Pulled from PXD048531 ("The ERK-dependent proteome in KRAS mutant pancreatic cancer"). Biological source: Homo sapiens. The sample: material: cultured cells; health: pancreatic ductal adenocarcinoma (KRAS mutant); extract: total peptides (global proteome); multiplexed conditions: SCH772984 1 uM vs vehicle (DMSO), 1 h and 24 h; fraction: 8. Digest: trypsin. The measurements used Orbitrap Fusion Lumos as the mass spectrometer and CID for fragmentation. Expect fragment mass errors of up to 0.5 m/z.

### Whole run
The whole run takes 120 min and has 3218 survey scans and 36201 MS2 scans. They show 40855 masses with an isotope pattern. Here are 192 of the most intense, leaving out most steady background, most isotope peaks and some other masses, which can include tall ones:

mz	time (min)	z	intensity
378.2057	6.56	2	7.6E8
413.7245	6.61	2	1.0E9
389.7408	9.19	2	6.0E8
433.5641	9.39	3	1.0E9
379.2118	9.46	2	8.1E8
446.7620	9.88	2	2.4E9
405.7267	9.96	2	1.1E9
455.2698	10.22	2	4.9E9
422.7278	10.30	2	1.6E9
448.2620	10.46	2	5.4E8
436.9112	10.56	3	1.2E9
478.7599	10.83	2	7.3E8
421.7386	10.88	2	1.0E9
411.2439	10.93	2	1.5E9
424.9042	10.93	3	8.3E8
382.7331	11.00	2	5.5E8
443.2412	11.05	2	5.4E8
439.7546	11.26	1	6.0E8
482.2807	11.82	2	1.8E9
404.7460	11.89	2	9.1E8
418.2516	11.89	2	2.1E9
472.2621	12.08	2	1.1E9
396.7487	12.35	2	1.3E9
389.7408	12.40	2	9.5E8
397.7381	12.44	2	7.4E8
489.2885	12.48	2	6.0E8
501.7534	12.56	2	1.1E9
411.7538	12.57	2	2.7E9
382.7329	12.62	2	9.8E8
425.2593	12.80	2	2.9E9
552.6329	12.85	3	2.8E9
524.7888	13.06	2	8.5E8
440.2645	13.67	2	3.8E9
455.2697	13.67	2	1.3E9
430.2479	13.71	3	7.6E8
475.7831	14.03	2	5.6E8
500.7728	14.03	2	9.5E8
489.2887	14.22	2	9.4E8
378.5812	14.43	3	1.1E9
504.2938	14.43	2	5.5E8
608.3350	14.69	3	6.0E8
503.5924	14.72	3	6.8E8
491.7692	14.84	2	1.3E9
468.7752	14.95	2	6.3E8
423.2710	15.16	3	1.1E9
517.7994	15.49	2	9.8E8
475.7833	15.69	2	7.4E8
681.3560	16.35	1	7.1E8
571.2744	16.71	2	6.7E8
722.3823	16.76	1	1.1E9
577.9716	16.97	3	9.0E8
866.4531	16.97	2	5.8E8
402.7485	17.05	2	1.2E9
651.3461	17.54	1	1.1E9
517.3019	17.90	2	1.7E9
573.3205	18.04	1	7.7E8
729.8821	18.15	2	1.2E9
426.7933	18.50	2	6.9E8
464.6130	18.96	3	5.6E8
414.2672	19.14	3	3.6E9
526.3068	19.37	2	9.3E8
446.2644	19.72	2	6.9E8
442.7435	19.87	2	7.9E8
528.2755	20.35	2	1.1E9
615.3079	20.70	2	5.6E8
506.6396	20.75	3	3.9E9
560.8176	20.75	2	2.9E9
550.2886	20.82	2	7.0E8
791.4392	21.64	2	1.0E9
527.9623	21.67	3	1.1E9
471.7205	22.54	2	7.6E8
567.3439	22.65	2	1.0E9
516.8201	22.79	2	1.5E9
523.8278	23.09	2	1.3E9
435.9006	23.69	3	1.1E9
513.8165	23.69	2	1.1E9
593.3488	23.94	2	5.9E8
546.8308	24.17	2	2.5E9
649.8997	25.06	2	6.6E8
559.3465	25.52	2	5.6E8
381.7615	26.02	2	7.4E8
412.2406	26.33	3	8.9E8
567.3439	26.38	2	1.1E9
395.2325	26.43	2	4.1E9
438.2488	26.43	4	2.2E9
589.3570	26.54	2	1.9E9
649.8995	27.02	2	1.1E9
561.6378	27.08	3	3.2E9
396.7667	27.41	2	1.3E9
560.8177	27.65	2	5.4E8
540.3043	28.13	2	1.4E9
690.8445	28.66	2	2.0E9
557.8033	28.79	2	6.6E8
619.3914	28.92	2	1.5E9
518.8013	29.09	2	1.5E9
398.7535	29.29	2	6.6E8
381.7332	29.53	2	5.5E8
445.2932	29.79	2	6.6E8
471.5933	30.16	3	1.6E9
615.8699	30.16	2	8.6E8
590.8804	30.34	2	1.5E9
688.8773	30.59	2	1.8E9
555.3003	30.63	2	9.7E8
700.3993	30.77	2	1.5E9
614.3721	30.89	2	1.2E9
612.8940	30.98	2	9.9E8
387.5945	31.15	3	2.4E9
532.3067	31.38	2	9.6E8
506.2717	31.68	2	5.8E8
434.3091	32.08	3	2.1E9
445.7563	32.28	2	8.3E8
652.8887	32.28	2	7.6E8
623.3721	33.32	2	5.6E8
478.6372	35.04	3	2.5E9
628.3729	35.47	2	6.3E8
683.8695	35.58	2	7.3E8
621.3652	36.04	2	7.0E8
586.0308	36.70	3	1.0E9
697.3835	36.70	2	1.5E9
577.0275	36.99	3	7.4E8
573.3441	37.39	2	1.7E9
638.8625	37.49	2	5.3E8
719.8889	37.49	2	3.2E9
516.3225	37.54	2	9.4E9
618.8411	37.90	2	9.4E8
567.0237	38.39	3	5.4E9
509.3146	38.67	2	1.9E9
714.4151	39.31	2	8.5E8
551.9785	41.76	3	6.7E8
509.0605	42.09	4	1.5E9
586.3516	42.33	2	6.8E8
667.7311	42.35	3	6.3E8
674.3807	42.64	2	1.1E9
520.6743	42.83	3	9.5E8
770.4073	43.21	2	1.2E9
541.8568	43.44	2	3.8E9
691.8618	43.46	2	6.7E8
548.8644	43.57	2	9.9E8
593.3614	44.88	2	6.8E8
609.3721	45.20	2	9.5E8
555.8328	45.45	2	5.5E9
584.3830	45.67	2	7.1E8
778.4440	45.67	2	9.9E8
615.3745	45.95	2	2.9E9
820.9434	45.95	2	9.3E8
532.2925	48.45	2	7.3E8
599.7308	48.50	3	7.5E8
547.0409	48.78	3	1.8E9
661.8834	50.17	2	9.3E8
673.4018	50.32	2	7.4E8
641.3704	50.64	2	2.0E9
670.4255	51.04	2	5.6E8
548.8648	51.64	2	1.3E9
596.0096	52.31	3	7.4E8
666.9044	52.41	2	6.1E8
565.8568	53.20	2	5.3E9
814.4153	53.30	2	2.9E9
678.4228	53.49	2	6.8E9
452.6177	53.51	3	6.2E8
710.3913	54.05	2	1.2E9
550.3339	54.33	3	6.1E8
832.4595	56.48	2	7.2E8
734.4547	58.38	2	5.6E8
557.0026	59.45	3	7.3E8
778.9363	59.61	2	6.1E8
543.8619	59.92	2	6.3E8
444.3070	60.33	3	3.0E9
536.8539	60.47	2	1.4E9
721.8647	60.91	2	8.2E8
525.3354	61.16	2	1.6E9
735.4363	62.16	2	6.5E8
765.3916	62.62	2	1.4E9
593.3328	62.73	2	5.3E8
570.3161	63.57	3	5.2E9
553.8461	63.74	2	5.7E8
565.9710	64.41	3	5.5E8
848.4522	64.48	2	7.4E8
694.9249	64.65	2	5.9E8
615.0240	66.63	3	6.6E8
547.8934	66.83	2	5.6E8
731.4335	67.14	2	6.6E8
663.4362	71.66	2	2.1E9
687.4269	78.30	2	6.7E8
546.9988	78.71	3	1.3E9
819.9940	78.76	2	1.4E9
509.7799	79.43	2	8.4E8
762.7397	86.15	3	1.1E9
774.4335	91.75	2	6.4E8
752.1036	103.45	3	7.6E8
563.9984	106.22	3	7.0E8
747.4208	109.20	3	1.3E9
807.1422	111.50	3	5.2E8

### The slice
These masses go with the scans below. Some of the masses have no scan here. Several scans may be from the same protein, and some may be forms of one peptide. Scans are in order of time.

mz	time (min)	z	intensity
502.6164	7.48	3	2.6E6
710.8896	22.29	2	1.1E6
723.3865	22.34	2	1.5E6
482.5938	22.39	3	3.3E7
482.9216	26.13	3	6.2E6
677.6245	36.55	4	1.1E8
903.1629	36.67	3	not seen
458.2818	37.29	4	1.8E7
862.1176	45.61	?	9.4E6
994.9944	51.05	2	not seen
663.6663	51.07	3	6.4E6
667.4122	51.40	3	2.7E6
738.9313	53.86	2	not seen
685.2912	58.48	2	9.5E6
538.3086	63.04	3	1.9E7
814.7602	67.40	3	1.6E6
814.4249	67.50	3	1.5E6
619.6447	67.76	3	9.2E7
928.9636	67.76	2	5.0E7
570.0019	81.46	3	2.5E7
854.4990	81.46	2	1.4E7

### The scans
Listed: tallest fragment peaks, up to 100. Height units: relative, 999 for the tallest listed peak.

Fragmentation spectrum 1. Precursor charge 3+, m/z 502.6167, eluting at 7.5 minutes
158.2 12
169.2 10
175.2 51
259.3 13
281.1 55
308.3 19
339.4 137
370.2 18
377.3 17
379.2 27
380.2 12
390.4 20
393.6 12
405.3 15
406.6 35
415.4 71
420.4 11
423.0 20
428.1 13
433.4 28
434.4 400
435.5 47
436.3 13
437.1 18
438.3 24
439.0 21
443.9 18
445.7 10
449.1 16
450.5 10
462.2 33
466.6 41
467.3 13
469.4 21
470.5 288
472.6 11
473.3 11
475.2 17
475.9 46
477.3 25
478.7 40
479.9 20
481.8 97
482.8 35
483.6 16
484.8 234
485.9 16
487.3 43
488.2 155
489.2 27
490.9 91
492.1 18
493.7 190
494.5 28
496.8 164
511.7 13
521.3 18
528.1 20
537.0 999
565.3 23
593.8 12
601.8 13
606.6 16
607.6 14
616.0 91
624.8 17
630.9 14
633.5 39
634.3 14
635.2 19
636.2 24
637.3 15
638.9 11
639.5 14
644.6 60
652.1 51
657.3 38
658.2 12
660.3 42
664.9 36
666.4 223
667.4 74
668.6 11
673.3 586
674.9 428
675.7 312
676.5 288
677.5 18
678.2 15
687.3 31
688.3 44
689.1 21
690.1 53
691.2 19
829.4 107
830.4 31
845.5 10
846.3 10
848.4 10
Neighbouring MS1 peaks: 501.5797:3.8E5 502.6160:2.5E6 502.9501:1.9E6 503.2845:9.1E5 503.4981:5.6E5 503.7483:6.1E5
Proposed peptide: [+304.2071]-ESRPVQQTTR (highly likely)
From: E3 ubiquitin-protein ligase RNF6 (RNF6, Q9Y252)
Matched peaks:
- y1, 175.2
- y5, 633.5
- y7, 829.4
- y7++, 415.4
- y8++, 493.7
- y9++, 537.0
- b1, 434.4
- b3++, 339.4
- b8++, 616.0
- b9++, 666.4
- y4-H2O, 487.3
- precursor-H2O+++, 496.8
- b1 isotope, 435.5
- y5 isotope, 634.3
- y7 isotope, 830.4

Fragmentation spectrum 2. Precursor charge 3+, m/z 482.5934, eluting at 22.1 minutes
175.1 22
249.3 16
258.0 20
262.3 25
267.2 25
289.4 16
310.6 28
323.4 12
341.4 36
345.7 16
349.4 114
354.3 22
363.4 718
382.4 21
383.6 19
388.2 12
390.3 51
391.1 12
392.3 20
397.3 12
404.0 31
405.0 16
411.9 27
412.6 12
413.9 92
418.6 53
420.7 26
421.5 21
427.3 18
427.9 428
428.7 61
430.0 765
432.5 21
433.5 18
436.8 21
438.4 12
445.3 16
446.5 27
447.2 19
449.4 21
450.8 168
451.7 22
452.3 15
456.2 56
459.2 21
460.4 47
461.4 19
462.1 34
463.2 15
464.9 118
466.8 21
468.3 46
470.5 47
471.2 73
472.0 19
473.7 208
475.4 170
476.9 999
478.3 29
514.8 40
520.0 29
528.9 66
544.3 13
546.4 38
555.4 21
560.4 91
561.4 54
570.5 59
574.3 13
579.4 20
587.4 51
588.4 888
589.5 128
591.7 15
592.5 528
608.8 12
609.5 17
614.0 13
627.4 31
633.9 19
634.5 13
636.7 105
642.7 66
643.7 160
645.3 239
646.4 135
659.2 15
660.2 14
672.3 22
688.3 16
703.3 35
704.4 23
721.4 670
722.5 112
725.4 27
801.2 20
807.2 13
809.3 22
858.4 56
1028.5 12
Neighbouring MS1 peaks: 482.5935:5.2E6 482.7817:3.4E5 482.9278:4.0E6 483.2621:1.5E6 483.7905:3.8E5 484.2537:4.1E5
Proposed peptide: [+304.2071]-LGIHEDSTNR (almost certain)
From: Heat shock protein HSP 90-beta (HSP90AB1, P08238)
Matched peaks:
- y1, 175.1
- y5, 592.5
- y6, 721.4
- y7, 858.4
- y7++, 430.0
- y9++, 514.8
- b2, 475.4
- b3, 588.4
- b4, 725.4
- b4++, 363.4
- b5++, 427.9
- b7++, 528.9
- b8++, 579.4
- b9++, 636.7
- a3, 560.4
- precursor-H2O+++, 476.9
- b3 isotope, 589.5
- y6 isotope, 722.5

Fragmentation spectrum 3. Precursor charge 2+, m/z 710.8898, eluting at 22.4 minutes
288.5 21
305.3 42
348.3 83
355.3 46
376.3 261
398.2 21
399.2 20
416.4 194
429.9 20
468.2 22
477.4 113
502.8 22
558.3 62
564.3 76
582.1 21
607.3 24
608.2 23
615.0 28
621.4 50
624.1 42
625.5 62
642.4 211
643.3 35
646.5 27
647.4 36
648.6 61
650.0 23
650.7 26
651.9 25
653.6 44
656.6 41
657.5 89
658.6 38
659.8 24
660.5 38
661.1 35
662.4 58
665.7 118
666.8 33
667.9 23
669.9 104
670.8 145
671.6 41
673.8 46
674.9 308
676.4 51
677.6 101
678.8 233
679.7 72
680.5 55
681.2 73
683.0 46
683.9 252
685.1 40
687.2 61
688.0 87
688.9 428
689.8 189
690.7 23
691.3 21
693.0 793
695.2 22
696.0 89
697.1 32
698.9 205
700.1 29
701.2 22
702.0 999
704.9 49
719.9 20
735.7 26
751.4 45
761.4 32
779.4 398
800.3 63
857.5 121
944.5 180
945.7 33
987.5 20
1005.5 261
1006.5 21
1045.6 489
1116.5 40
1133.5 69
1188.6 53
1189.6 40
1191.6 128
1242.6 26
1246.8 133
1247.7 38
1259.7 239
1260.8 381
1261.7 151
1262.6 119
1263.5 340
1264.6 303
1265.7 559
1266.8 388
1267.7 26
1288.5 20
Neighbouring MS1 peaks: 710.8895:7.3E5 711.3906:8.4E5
Proposed peptide: [+304.2071]-ATSGGTPEQIR (almost certain)
From: Importin subunit alpha-7 (KPNA6, O60684) (or a close relative)
Matched peaks:
- y3, 416.4
- y5, 642.4
- y8, 857.5
- y9, 944.5
- y10, 1045.6
- b1, 376.3
- b2, 477.4
- b3, 564.3
- b4, 621.4
- b6, 779.4
- b8, 1005.5
- b10, 1246.8
- y5-NH3, 625.5
- b5-H2O, 660.5
- b6-H2O, 761.4
- b9-NH3, 1116.5
- a1, 348.3
- precursor-H2O++, 702.0
- y5 isotope, 643.3
- y9 isotope, 945.7
- b8 isotope, 1006.5
- b10 isotope, 1247.7

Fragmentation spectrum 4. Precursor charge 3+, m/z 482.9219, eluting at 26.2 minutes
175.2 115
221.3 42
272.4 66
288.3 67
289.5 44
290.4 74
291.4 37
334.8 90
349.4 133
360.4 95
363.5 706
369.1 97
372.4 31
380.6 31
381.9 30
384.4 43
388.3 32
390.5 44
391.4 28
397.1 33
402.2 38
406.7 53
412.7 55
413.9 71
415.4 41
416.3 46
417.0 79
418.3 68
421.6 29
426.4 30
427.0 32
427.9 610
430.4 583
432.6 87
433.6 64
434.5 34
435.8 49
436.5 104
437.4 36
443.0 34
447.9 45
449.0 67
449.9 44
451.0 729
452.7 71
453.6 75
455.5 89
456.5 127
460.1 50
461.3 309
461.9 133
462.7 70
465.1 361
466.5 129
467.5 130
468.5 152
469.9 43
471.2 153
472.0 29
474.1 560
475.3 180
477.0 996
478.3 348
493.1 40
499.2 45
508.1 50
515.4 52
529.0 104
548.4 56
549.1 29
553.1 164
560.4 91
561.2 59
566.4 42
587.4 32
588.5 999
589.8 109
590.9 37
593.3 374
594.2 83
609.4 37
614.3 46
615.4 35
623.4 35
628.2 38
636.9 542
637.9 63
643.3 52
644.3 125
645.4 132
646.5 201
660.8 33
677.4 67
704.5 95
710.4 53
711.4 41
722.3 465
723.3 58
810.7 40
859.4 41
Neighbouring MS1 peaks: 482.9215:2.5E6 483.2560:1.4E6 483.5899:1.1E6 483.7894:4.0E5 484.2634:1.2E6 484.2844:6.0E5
Relative to scan 2, the neutral mass is about 0.99 Da heavier. The peaks in common include that scan's b3, b4++, b5++, b7++, b9++, y1 and y7++.
Proposed peptide: [+304.2071]-LGIHEDSTN[+0.9840]R (highly likely)
From: Heat shock protein HSP 90-beta (HSP90AB1, P08238)
Matched peaks:
- y1, 175.2
- y4, 478.3
- y5, 593.3
- y6, 722.3
- y7, 859.4
- y7++, 430.4
- b1, 418.3
- b3, 588.5
- b4++, 363.5
- b5++, 427.9
- b7++, 529.0
- b9++, 636.9
- a3, 560.4
- precursor-H2O+++, 477.0
- y5 isotope, 594.2
- y6 isotope, 723.3

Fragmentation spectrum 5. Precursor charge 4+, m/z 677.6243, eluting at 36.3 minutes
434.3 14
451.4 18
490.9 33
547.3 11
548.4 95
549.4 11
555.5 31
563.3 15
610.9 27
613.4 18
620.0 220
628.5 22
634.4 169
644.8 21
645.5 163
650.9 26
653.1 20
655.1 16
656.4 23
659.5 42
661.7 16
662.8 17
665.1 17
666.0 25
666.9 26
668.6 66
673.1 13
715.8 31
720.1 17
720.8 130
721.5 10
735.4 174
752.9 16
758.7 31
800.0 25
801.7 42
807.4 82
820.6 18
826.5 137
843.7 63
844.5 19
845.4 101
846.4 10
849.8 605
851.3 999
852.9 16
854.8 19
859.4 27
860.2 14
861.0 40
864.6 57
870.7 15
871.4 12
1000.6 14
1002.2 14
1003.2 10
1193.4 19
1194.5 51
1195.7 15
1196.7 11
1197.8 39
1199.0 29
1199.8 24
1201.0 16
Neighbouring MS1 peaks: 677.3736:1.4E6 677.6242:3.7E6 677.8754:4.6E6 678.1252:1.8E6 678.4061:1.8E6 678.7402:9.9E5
Proposed peptide: [+304.2071]-EEEDK[+304.2071]DDEEK[+304.2071]PK[+304.2071] (almost certain)
From: Heat shock protein HSP 90-beta (HSP90AB1, P08238) (or a close relative)
Matched peaks:
- y2, 548.4
- y3++, 490.9
- y4++, 555.5
- y5++, 620.0
- y8+++, 634.4
- b4, 807.4
- b8++, 800.0
- b9++, 864.6
- b10+++, 720.8
- b7++ or y7++, 735.4
- y2 isotope, 549.4

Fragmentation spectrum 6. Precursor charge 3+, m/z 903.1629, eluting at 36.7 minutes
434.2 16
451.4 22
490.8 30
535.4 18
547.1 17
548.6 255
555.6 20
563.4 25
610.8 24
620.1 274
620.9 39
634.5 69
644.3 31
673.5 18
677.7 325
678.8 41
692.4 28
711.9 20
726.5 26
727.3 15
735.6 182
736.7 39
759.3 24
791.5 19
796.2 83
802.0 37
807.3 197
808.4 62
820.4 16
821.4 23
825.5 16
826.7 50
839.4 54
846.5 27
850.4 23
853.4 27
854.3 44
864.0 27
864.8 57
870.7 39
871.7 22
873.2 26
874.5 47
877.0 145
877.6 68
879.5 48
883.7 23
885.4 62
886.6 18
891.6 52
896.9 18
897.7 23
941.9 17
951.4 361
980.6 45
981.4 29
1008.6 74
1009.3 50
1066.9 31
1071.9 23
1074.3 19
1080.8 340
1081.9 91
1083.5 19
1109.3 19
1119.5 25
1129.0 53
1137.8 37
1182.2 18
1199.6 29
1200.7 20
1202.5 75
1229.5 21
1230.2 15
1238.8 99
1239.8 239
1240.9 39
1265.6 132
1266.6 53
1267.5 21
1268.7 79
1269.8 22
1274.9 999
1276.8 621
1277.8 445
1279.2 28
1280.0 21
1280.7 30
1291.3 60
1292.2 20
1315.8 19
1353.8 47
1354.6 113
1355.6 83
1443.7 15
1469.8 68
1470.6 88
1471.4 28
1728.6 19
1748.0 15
Same neutral mass as scan 5, at another charge and at about the same time. Recurring here: that scan's b4, y2 and y5++.
Proposed peptide: [+304.2071]-EEEDK[+304.2071]DDEEK[+304.2071]PK[+304.2071] (almost certain)
From: Heat shock protein HSP 90-beta (HSP90AB1, P08238) (or a close relative)
Matched peaks:
- y1, 451.4
- y2, 548.6
- y3, 980.6
- y5, 1238.8
- y5++, 620.1
- y6, 1353.8
- y6++, 677.7
- y8++, 951.4
- y9++, 1008.6
- y11++, 1137.8
- b2, 563.4
- b3, 692.4
- b4, 807.3
- b5, 1239.8
- b6, 1354.6
- b7, 1469.8
- b7++, 735.6
- b10++, 1080.8
- b4 isotope, 808.4
- b5 isotope, 1240.9
- b6 isotope, 1355.6

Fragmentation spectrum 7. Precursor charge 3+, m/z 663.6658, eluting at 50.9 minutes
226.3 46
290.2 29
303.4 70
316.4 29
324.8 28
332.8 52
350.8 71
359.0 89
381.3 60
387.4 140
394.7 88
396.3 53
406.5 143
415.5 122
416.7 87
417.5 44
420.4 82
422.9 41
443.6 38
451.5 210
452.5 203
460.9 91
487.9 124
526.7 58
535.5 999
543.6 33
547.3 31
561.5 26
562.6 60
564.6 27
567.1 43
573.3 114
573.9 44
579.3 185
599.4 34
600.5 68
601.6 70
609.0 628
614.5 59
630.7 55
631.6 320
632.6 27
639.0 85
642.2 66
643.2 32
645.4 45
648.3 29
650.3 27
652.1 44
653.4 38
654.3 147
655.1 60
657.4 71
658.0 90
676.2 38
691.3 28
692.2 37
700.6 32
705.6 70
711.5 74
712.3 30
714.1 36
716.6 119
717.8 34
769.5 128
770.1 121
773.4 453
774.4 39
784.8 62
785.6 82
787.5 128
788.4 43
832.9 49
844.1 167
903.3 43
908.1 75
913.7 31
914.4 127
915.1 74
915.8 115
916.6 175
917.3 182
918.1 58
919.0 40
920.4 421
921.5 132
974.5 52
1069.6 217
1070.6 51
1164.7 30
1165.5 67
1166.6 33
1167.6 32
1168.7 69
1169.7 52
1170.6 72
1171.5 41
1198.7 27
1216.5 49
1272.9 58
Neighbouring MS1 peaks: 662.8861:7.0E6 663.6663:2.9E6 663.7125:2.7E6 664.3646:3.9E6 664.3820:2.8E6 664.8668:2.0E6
Proposed peptide: [+304.2071]-TPQC[+57.0215]EPQAPEMLQR (almost certain)
From: Nuclear factor NF-kappa-B p100 subunit (NFKB2, Q00653)
Matched peaks:
- y4, 547.3
- y5, 676.2
- y6, 773.4
- y6++, 387.4
- y7++, 422.9
- y9, 1069.6
- y9++, 535.5
- b3, 631.6
- b5, 920.4
- b5++, 460.9
- b7++, 573.3
- b8, 1216.5
- b8++, 609.0
- b11++, 787.5
- b12++, 844.1
- b3 isotope, 632.6
- b5 isotope, 921.5
- y9 isotope, 1070.6

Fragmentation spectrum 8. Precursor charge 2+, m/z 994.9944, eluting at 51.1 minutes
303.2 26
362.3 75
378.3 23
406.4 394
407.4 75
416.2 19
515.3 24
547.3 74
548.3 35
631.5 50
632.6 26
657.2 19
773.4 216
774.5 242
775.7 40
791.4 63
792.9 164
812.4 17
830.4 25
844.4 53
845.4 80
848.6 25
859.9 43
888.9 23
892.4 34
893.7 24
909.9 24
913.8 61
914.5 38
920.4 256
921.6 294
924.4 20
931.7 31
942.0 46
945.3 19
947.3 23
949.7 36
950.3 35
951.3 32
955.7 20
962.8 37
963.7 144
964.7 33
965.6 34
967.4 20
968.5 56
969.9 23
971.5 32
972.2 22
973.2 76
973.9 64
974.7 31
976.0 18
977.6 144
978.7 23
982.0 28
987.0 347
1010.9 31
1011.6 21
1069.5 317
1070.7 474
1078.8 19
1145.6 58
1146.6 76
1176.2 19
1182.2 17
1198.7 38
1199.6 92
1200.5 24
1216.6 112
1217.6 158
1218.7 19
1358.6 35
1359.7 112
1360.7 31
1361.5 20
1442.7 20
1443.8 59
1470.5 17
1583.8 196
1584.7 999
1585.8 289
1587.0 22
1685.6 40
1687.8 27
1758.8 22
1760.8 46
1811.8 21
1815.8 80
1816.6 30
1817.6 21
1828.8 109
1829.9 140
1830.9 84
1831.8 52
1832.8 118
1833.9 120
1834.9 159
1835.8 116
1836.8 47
Same neutral mass as scan 7, in a different charge state and at about the same time. Shared peaks include that scan's b3, b5, b8, y4 and y9.
Proposed peptide: [+304.2071]-TPQC[+57.0215]EPQAPEMLQR (almost certain)
From: Nuclear factor NF-kappa-B p100 subunit (NFKB2, Q00653)
Matched peaks:
- y2, 303.2
- y3, 416.2
- y4, 547.3
- y7, 844.4
- y9, 1069.5
- y11, 1358.6
- y13, 1583.8
- b1, 406.4
- b3, 631.5
- b4, 791.4
- b5, 920.4
- b7, 1145.6
- b8, 1216.6
- b10, 1442.7
- b4-NH3, 774.5
- b8-NH3, 1199.6
- a1, 378.3
- a5, 892.4
- y6 or b4-H2O, 773.4
- precursor-NH3++, 987.0
- b1 isotope, 407.4
- y4 isotope, 548.3
- b3 isotope, 632.6
- b8-NH3 isotope, 1200.5

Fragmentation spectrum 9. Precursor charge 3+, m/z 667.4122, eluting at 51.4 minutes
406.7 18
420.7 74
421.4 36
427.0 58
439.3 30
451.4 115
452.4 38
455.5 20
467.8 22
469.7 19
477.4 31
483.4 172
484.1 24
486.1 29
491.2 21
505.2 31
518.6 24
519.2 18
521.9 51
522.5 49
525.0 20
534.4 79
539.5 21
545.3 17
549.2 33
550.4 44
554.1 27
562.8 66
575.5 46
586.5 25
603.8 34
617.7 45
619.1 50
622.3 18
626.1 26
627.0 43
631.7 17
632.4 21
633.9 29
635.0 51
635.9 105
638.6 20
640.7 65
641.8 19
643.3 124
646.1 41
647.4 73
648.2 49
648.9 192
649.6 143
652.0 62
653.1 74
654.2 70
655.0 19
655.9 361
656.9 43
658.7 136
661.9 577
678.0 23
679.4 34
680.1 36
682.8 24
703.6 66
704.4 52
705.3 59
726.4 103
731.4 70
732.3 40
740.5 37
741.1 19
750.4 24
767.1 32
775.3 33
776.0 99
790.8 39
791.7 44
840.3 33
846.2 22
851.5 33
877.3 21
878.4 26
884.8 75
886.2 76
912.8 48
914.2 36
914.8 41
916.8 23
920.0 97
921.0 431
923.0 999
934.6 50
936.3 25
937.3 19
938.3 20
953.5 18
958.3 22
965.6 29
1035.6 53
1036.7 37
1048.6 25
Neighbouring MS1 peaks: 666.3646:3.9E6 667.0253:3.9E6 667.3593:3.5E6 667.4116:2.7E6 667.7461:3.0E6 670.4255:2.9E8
Proposed peptide: [+304.2071]-DK[+304.2071]LPSTAEVK[+304.2071] (almost certain)
From: Nuclear factor NF-kappa-B p100 subunit (NFKB2, Q00653)
Matched peaks:
- y1, 451.4
- y2, 550.4
- y3, 679.4
- y5, 851.5
- y7, 1035.6
- b3, 965.6
- b3++, 483.4
- y1 isotope, 452.4
- y7 isotope, 1036.7

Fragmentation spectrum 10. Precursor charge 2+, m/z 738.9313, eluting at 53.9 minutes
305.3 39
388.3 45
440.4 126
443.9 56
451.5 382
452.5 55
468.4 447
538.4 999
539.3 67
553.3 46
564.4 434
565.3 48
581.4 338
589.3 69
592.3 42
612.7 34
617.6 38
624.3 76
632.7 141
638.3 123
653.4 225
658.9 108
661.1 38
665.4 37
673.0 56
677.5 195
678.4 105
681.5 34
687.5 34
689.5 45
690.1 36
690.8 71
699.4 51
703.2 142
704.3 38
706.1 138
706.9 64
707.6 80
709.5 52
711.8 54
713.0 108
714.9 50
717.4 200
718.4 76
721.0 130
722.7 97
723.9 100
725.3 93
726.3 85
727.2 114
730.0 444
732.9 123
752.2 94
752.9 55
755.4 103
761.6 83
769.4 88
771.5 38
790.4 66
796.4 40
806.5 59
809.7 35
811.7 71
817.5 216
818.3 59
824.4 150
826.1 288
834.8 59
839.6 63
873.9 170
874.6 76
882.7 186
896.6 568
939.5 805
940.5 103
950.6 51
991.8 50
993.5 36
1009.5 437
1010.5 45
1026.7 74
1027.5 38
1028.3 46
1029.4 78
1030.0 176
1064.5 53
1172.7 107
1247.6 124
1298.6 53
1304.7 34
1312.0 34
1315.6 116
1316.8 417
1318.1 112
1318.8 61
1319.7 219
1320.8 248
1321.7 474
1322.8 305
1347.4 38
Proposed peptide: [+304.2071]-YLGSVDSK[+304.2071] (almost certain)
From: Phosphofurin acidic cluster sorting protein 1 (PACS1, Q6VY07)
Matched peaks:
- y1, 451.5
- y2, 538.4
- y3, 653.4
- y4, 752.2
- y5, 839.6
- y6, 896.6
- y7, 1009.5
- b1, 468.4
- b2, 581.4
- b3, 638.3
- b4, 725.3
- b5, 824.4
- b6, 939.5
- b7, 1026.7
- b5-H2O, 806.5
- a1, 440.4
- a2, 553.3
- precursor-H2O++, 730.0
- y1 isotope, 452.5
- y2 isotope, 539.3
- b6 isotope, 940.5
- y7 isotope, 1010.5
- b7 isotope, 1027.5

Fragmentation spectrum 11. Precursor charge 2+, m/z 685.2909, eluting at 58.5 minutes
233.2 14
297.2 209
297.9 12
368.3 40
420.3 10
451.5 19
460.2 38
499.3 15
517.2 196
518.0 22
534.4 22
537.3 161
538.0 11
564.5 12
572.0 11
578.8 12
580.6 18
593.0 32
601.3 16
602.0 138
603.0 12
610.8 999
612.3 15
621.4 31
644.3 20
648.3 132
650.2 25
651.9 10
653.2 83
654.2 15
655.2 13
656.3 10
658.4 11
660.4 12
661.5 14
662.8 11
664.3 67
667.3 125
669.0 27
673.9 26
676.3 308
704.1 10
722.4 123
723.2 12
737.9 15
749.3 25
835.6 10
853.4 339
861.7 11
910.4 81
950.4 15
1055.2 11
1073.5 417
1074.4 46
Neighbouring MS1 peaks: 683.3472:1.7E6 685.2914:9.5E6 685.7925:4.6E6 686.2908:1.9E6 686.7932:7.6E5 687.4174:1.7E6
Proposed peptide: [+304.2071]-DNSTMGYM[+15.9949]M (highly likely); alternatively [+304.2071]-DNSTMGYMM[+15.9949] (less likely)
From: Heat shock protein HSP 90-beta (HSP90AB1, P08238) (or a close relative)
Matched peaks (first sequence):
- y2, 297.2
- y3, 460.2
- y4, 517.2
- y5, 648.3
- y6, 749.3
- b2, 534.4
- b3, 621.4
- b4, 722.4
- b5, 853.4
- b6, 910.4
- b7, 1073.5
- precursor-H2O++, 676.3
- b4 isotope, 723.2
- b7 isotope, 1074.4

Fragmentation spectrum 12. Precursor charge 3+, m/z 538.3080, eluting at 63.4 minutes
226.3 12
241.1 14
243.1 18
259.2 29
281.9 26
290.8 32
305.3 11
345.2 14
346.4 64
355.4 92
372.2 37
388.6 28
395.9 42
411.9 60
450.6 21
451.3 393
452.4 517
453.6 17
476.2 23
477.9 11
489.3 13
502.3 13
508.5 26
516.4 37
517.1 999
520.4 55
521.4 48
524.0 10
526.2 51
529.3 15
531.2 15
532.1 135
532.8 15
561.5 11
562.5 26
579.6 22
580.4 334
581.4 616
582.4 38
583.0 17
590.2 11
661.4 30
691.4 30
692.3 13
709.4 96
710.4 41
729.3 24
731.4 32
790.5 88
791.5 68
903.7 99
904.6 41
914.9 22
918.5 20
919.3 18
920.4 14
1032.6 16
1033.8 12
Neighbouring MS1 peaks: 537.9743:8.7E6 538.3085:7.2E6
Proposed peptide: [+304.2071]-NLEELEEK[+304.2071] with an M+1 precursor (highly likely)
Matched peaks:
- y1, 451.3
- y2, 580.4
- y2++, 290.8
- y3, 709.4
- y3++, 355.4
- y4++, 411.9
- y5++, 476.2
- b3, 661.4
- b4, 790.5
- b4++, 395.9
- b5, 903.7
- b5++, 452.4
- b6, 1032.6
- b6++, 517.1
- b7++, 581.4
- y3-H2O, 691.4
- y3-H2O isotope, 692.3
- y3 isotope, 710.4
- b5 isotope, 904.6
- b6 isotope, 1033.8

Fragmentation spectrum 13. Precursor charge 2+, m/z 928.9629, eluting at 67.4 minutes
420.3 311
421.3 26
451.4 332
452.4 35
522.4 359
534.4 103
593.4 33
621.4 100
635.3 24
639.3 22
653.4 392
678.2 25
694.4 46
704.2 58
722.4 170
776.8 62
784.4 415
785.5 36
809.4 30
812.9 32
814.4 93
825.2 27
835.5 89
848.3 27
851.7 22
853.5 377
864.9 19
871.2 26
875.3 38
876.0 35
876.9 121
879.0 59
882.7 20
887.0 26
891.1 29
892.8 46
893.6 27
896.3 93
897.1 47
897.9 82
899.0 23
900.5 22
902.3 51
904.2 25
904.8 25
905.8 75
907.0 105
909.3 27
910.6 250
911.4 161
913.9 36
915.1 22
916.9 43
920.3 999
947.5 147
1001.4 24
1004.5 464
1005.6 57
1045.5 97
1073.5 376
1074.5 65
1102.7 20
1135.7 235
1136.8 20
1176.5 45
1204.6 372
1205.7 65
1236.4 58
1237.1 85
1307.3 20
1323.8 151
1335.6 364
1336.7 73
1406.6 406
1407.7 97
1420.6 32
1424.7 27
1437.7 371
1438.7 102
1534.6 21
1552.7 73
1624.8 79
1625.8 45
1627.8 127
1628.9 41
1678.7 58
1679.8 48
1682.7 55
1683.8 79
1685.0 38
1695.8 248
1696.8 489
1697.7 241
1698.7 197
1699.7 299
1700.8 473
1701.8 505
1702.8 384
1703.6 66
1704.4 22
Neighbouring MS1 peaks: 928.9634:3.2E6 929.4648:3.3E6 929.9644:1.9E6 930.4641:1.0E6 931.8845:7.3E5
Compared with scan 11, this peptide measures about 487.34 Da heavier. Shared peaks include that scan's b2, b3, b4, b5, b6 and b7. Moved by the same mass: scan 11's y2 to 784.4 (y4 here), y3 to 947.5 (y5 here), y4 to 1004.5 (y6 here), y5 to 1135.7 (y7 here).
Proposed peptide: [+304.2071]-DNSTMGYMMAK[+304.2071] (almost certain)
From: Heat shock protein HSP 90-beta (HSP90AB1, P08238) (or a close relative)
Matched peaks:
- y1, 451.4
- y2, 522.4
- y3, 653.4
- y4, 784.4
- y5, 947.5
- y6, 1004.5
- y7, 1135.7
- y9, 1323.8
- y10, 1437.7
- b1, 420.3
- b2, 534.4
- b3, 621.4
- b4, 722.4
- b5, 853.5
- b6, 910.6
- b7, 1073.5
- b8, 1204.6
- b9, 1335.6
- b10, 1406.6
- y10-NH3, 1420.6
- b5-H2O, 835.5
- a3, 593.4
- a4, 694.4
- a7, 1045.5
- precursor-H2O++, 920.3
- b1 isotope, 421.3
- y1 isotope, 452.4
- y4 isotope, 785.5
- b6 isotope, 911.4
- y6 isotope, 1005.6
- b7 isotope, 1074.5
- y7 isotope, 1136.8
- b8 isotope, 1205.7
- b9 isotope, 1336.7
- b10 isotope, 1407.7
- y10 isotope, 1438.7

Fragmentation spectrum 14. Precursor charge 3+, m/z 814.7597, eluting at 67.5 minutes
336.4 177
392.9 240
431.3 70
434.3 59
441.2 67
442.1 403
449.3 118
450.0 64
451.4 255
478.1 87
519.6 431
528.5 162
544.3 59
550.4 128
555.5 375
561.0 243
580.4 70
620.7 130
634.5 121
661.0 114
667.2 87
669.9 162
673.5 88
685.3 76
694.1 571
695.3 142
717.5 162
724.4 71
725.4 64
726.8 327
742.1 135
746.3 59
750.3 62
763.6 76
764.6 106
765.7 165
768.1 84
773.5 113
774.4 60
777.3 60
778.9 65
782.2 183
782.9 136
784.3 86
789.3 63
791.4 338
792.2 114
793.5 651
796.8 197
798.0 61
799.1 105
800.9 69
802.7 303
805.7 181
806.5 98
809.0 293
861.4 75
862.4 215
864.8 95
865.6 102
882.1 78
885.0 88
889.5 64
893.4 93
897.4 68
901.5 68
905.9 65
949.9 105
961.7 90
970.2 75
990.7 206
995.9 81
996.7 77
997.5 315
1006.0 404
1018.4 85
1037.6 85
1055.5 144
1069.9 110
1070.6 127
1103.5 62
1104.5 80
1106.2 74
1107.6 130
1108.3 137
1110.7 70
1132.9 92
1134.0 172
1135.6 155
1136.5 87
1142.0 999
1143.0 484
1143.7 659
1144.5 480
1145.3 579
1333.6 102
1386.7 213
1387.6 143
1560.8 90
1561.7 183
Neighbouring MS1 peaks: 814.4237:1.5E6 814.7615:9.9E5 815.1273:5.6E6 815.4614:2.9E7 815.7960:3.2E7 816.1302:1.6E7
Proposed peptide: [+304.2071]-DHNLLGTPGEITSEELQQR with an M+1 precursor (almost certain)
From: E3 ubiquitin-protein ligase RNF6 (RNF6, Q9Y252)
Matched peaks:
- y3, 431.3
- y5, 673.5
- y6, 802.7
- y7, 889.5
- y8, 990.7
- y12, 1386.7
- y12++, 694.1
- b3++, 336.4
- b4++, 392.9
- b6++, 478.1
- b7++, 528.5
- b11++, 726.8
- b12++, 777.3
- b14++, 885.0
- b15++, 949.9
- b16++, 1006.0
- y12-H2O++, 685.3
- b10-H2O++, 661.0
- b11-H2O++, 717.5
- b12-H2O++, 768.1
- y12 isotope, 1387.6

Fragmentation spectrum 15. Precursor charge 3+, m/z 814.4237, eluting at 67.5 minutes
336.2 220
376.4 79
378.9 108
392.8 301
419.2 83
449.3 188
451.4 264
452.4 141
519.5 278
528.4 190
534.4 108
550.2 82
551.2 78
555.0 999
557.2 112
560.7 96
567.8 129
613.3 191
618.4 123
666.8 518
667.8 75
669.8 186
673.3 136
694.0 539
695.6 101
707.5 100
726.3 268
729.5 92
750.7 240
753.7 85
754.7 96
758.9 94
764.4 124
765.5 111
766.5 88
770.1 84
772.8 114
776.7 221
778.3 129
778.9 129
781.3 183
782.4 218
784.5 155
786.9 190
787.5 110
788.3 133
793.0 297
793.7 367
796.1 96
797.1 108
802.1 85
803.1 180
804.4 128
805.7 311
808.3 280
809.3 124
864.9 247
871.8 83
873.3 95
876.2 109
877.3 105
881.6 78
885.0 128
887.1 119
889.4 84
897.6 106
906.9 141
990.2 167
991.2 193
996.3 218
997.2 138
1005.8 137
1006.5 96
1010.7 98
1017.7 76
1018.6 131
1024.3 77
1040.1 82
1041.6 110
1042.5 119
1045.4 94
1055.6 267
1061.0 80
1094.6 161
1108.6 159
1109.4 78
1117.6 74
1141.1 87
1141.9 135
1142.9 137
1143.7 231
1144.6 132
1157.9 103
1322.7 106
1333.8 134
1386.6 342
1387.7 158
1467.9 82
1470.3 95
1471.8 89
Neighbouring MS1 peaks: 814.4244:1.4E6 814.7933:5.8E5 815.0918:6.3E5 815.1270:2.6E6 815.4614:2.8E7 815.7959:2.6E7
Proposed peptide: [+304.2071]-DHNLLGTPGEITSEELQQR (almost certain)
From: E3 ubiquitin-protein ligase RNF6 (RNF6, Q9Y252)
Matched peaks:
- y5, 673.3
- y7, 889.4
- y12, 1386.6
- y12++, 694.0
- b2, 557.2
- b3++, 336.2
- b4, 784.5
- b4++, 392.8
- b5, 897.6
- b5++, 449.3
- b7, 1055.6
- b7++, 528.4
- b10++, 669.8
- b11++, 726.3
- b14++, 885.0
- y12 isotope, 1387.7

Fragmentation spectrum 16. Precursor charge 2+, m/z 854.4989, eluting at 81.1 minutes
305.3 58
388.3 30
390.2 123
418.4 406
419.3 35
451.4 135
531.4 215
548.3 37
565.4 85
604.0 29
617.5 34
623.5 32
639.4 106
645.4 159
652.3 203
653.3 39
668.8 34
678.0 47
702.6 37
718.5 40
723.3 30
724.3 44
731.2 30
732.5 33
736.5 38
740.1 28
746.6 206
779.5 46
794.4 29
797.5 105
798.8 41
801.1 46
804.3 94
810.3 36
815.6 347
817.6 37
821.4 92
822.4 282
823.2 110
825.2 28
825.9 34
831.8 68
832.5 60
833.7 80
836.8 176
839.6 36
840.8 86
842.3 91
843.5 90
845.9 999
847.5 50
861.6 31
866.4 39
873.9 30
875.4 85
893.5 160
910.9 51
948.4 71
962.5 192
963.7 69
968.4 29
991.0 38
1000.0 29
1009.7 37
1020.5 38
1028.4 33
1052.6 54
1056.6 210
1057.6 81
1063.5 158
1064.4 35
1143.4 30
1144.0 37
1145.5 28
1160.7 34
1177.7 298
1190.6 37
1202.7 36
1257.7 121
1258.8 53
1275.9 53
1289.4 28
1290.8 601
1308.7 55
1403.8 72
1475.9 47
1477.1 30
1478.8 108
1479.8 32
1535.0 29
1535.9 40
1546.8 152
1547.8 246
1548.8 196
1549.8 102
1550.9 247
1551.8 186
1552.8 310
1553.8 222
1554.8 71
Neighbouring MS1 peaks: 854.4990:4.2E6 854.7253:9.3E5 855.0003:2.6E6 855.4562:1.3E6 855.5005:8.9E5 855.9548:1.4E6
Proposed peptide: [+304.2071]-IINTFYSNK[+304.2071] (almost certain)
From: Heat shock protein HSP 90-beta (HSP90AB1, P08238) (or a close relative)
Matched peaks:
- y1, 451.4
- y2, 565.4
- y3, 652.3
- y4, 815.6
- y5, 962.5
- y6, 1063.5
- y7, 1177.7
- y8, 1290.8
- b1, 418.4
- b2, 531.4
- b3, 645.4
- b4, 746.6
- b5, 893.5
- b6, 1056.6
- b8, 1257.7
- y2-NH3, 548.3
- y4-H2O, 797.5
- b5-H2O, 875.4
- a1, 390.2
- a3, 617.5
- precursor-H2O++, 845.9
- b1 isotope, 419.3
- y3 isotope, 653.3
- y5 isotope, 963.7
- b6 isotope, 1057.6
- y6 isotope, 1064.4
- b8 isotope, 1258.8

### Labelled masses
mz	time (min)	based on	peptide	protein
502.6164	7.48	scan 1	[+304.2071]-ESRPVQQTTR	RNF6
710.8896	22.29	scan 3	[+304.2071]-ATSGGTPEQIR	KPNA6 (or a close relative)
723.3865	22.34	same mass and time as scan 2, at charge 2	[+304.2071]-LGIHEDSTNR	HSP90AB1
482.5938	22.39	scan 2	[+304.2071]-LGIHEDSTNR	HSP90AB1
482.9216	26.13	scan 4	[+304.2071]-LGIHEDSTN[+0.9840]R	HSP90AB1
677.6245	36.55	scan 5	[+304.2071]-EEEDK[+304.2071]DDEEK[+304.2071]PK[+304.2071]	HSP90AB1 (or a close relative)
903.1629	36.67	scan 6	[+304.2071]-EEEDK[+304.2071]DDEEK[+304.2071]PK[+304.2071]	HSP90AB1 (or a close relative)
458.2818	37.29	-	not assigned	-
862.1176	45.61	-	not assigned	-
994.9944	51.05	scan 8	[+304.2071]-TPQC[+57.0215]EPQAPEMLQR	NFKB2
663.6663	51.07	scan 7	[+304.2071]-TPQC[+57.0215]EPQAPEMLQR	NFKB2
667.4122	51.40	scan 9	[+304.2071]-DK[+304.2071]LPSTAEVK[+304.2071]	NFKB2
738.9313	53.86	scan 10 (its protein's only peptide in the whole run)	[+304.2071]-YLGSVDSK[+304.2071]	PACS1 (rests on one peptide)
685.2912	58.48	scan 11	[+304.2071]-DNSTMGYM[+15.9949]M (site uncertain)	HSP90AB1 (or a close relative)
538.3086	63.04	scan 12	[+304.2071]-NLEELEEK[+304.2071] with an M+1 precursor	-
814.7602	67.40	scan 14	[+304.2071]-DHNLLGTPGEITSEELQQR with an M+1 precursor	RNF6
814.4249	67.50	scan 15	[+304.2071]-DHNLLGTPGEITSEELQQR	RNF6
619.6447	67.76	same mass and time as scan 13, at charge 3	[+304.2071]-DNSTMGYMMAK[+304.2071]	HSP90AB1 (or a close relative)
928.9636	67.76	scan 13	[+304.2071]-DNSTMGYMMAK[+304.2071]	HSP90AB1 (or a close relative)
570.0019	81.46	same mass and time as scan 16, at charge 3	[+304.2071]-IINTFYSNK[+304.2071]	HSP90AB1 (or a close relative)
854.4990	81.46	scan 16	[+304.2071]-IINTFYSNK[+304.2071]	HSP90AB1 (or a close relative)

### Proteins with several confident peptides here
- Scans 1, 14 and 15: 2 peptides of E3 ubiquitin-protein ligase RNF6 (RNF6, Q9Y252). These scans cover residues 57-75 and 329-338 of its 685 residues.
- Scans 2, 4, 5, 6, 11, 13 and 16: 5 peptides of Heat shock protein HSP 90-beta (HSP90AB1, P08238). These scans cover residues 28-36, 238-249, 439-448 and 613-623 of its 724 residues. 4 of the peptides could also come from a close relative.
- Scans 7, 8 and 9: 2 peptides of Nuclear factor NF-kappa-B p100 subunit (NFKB2, Q00653). These scans cover residues 429-442 and 854-863 of its 900 residues.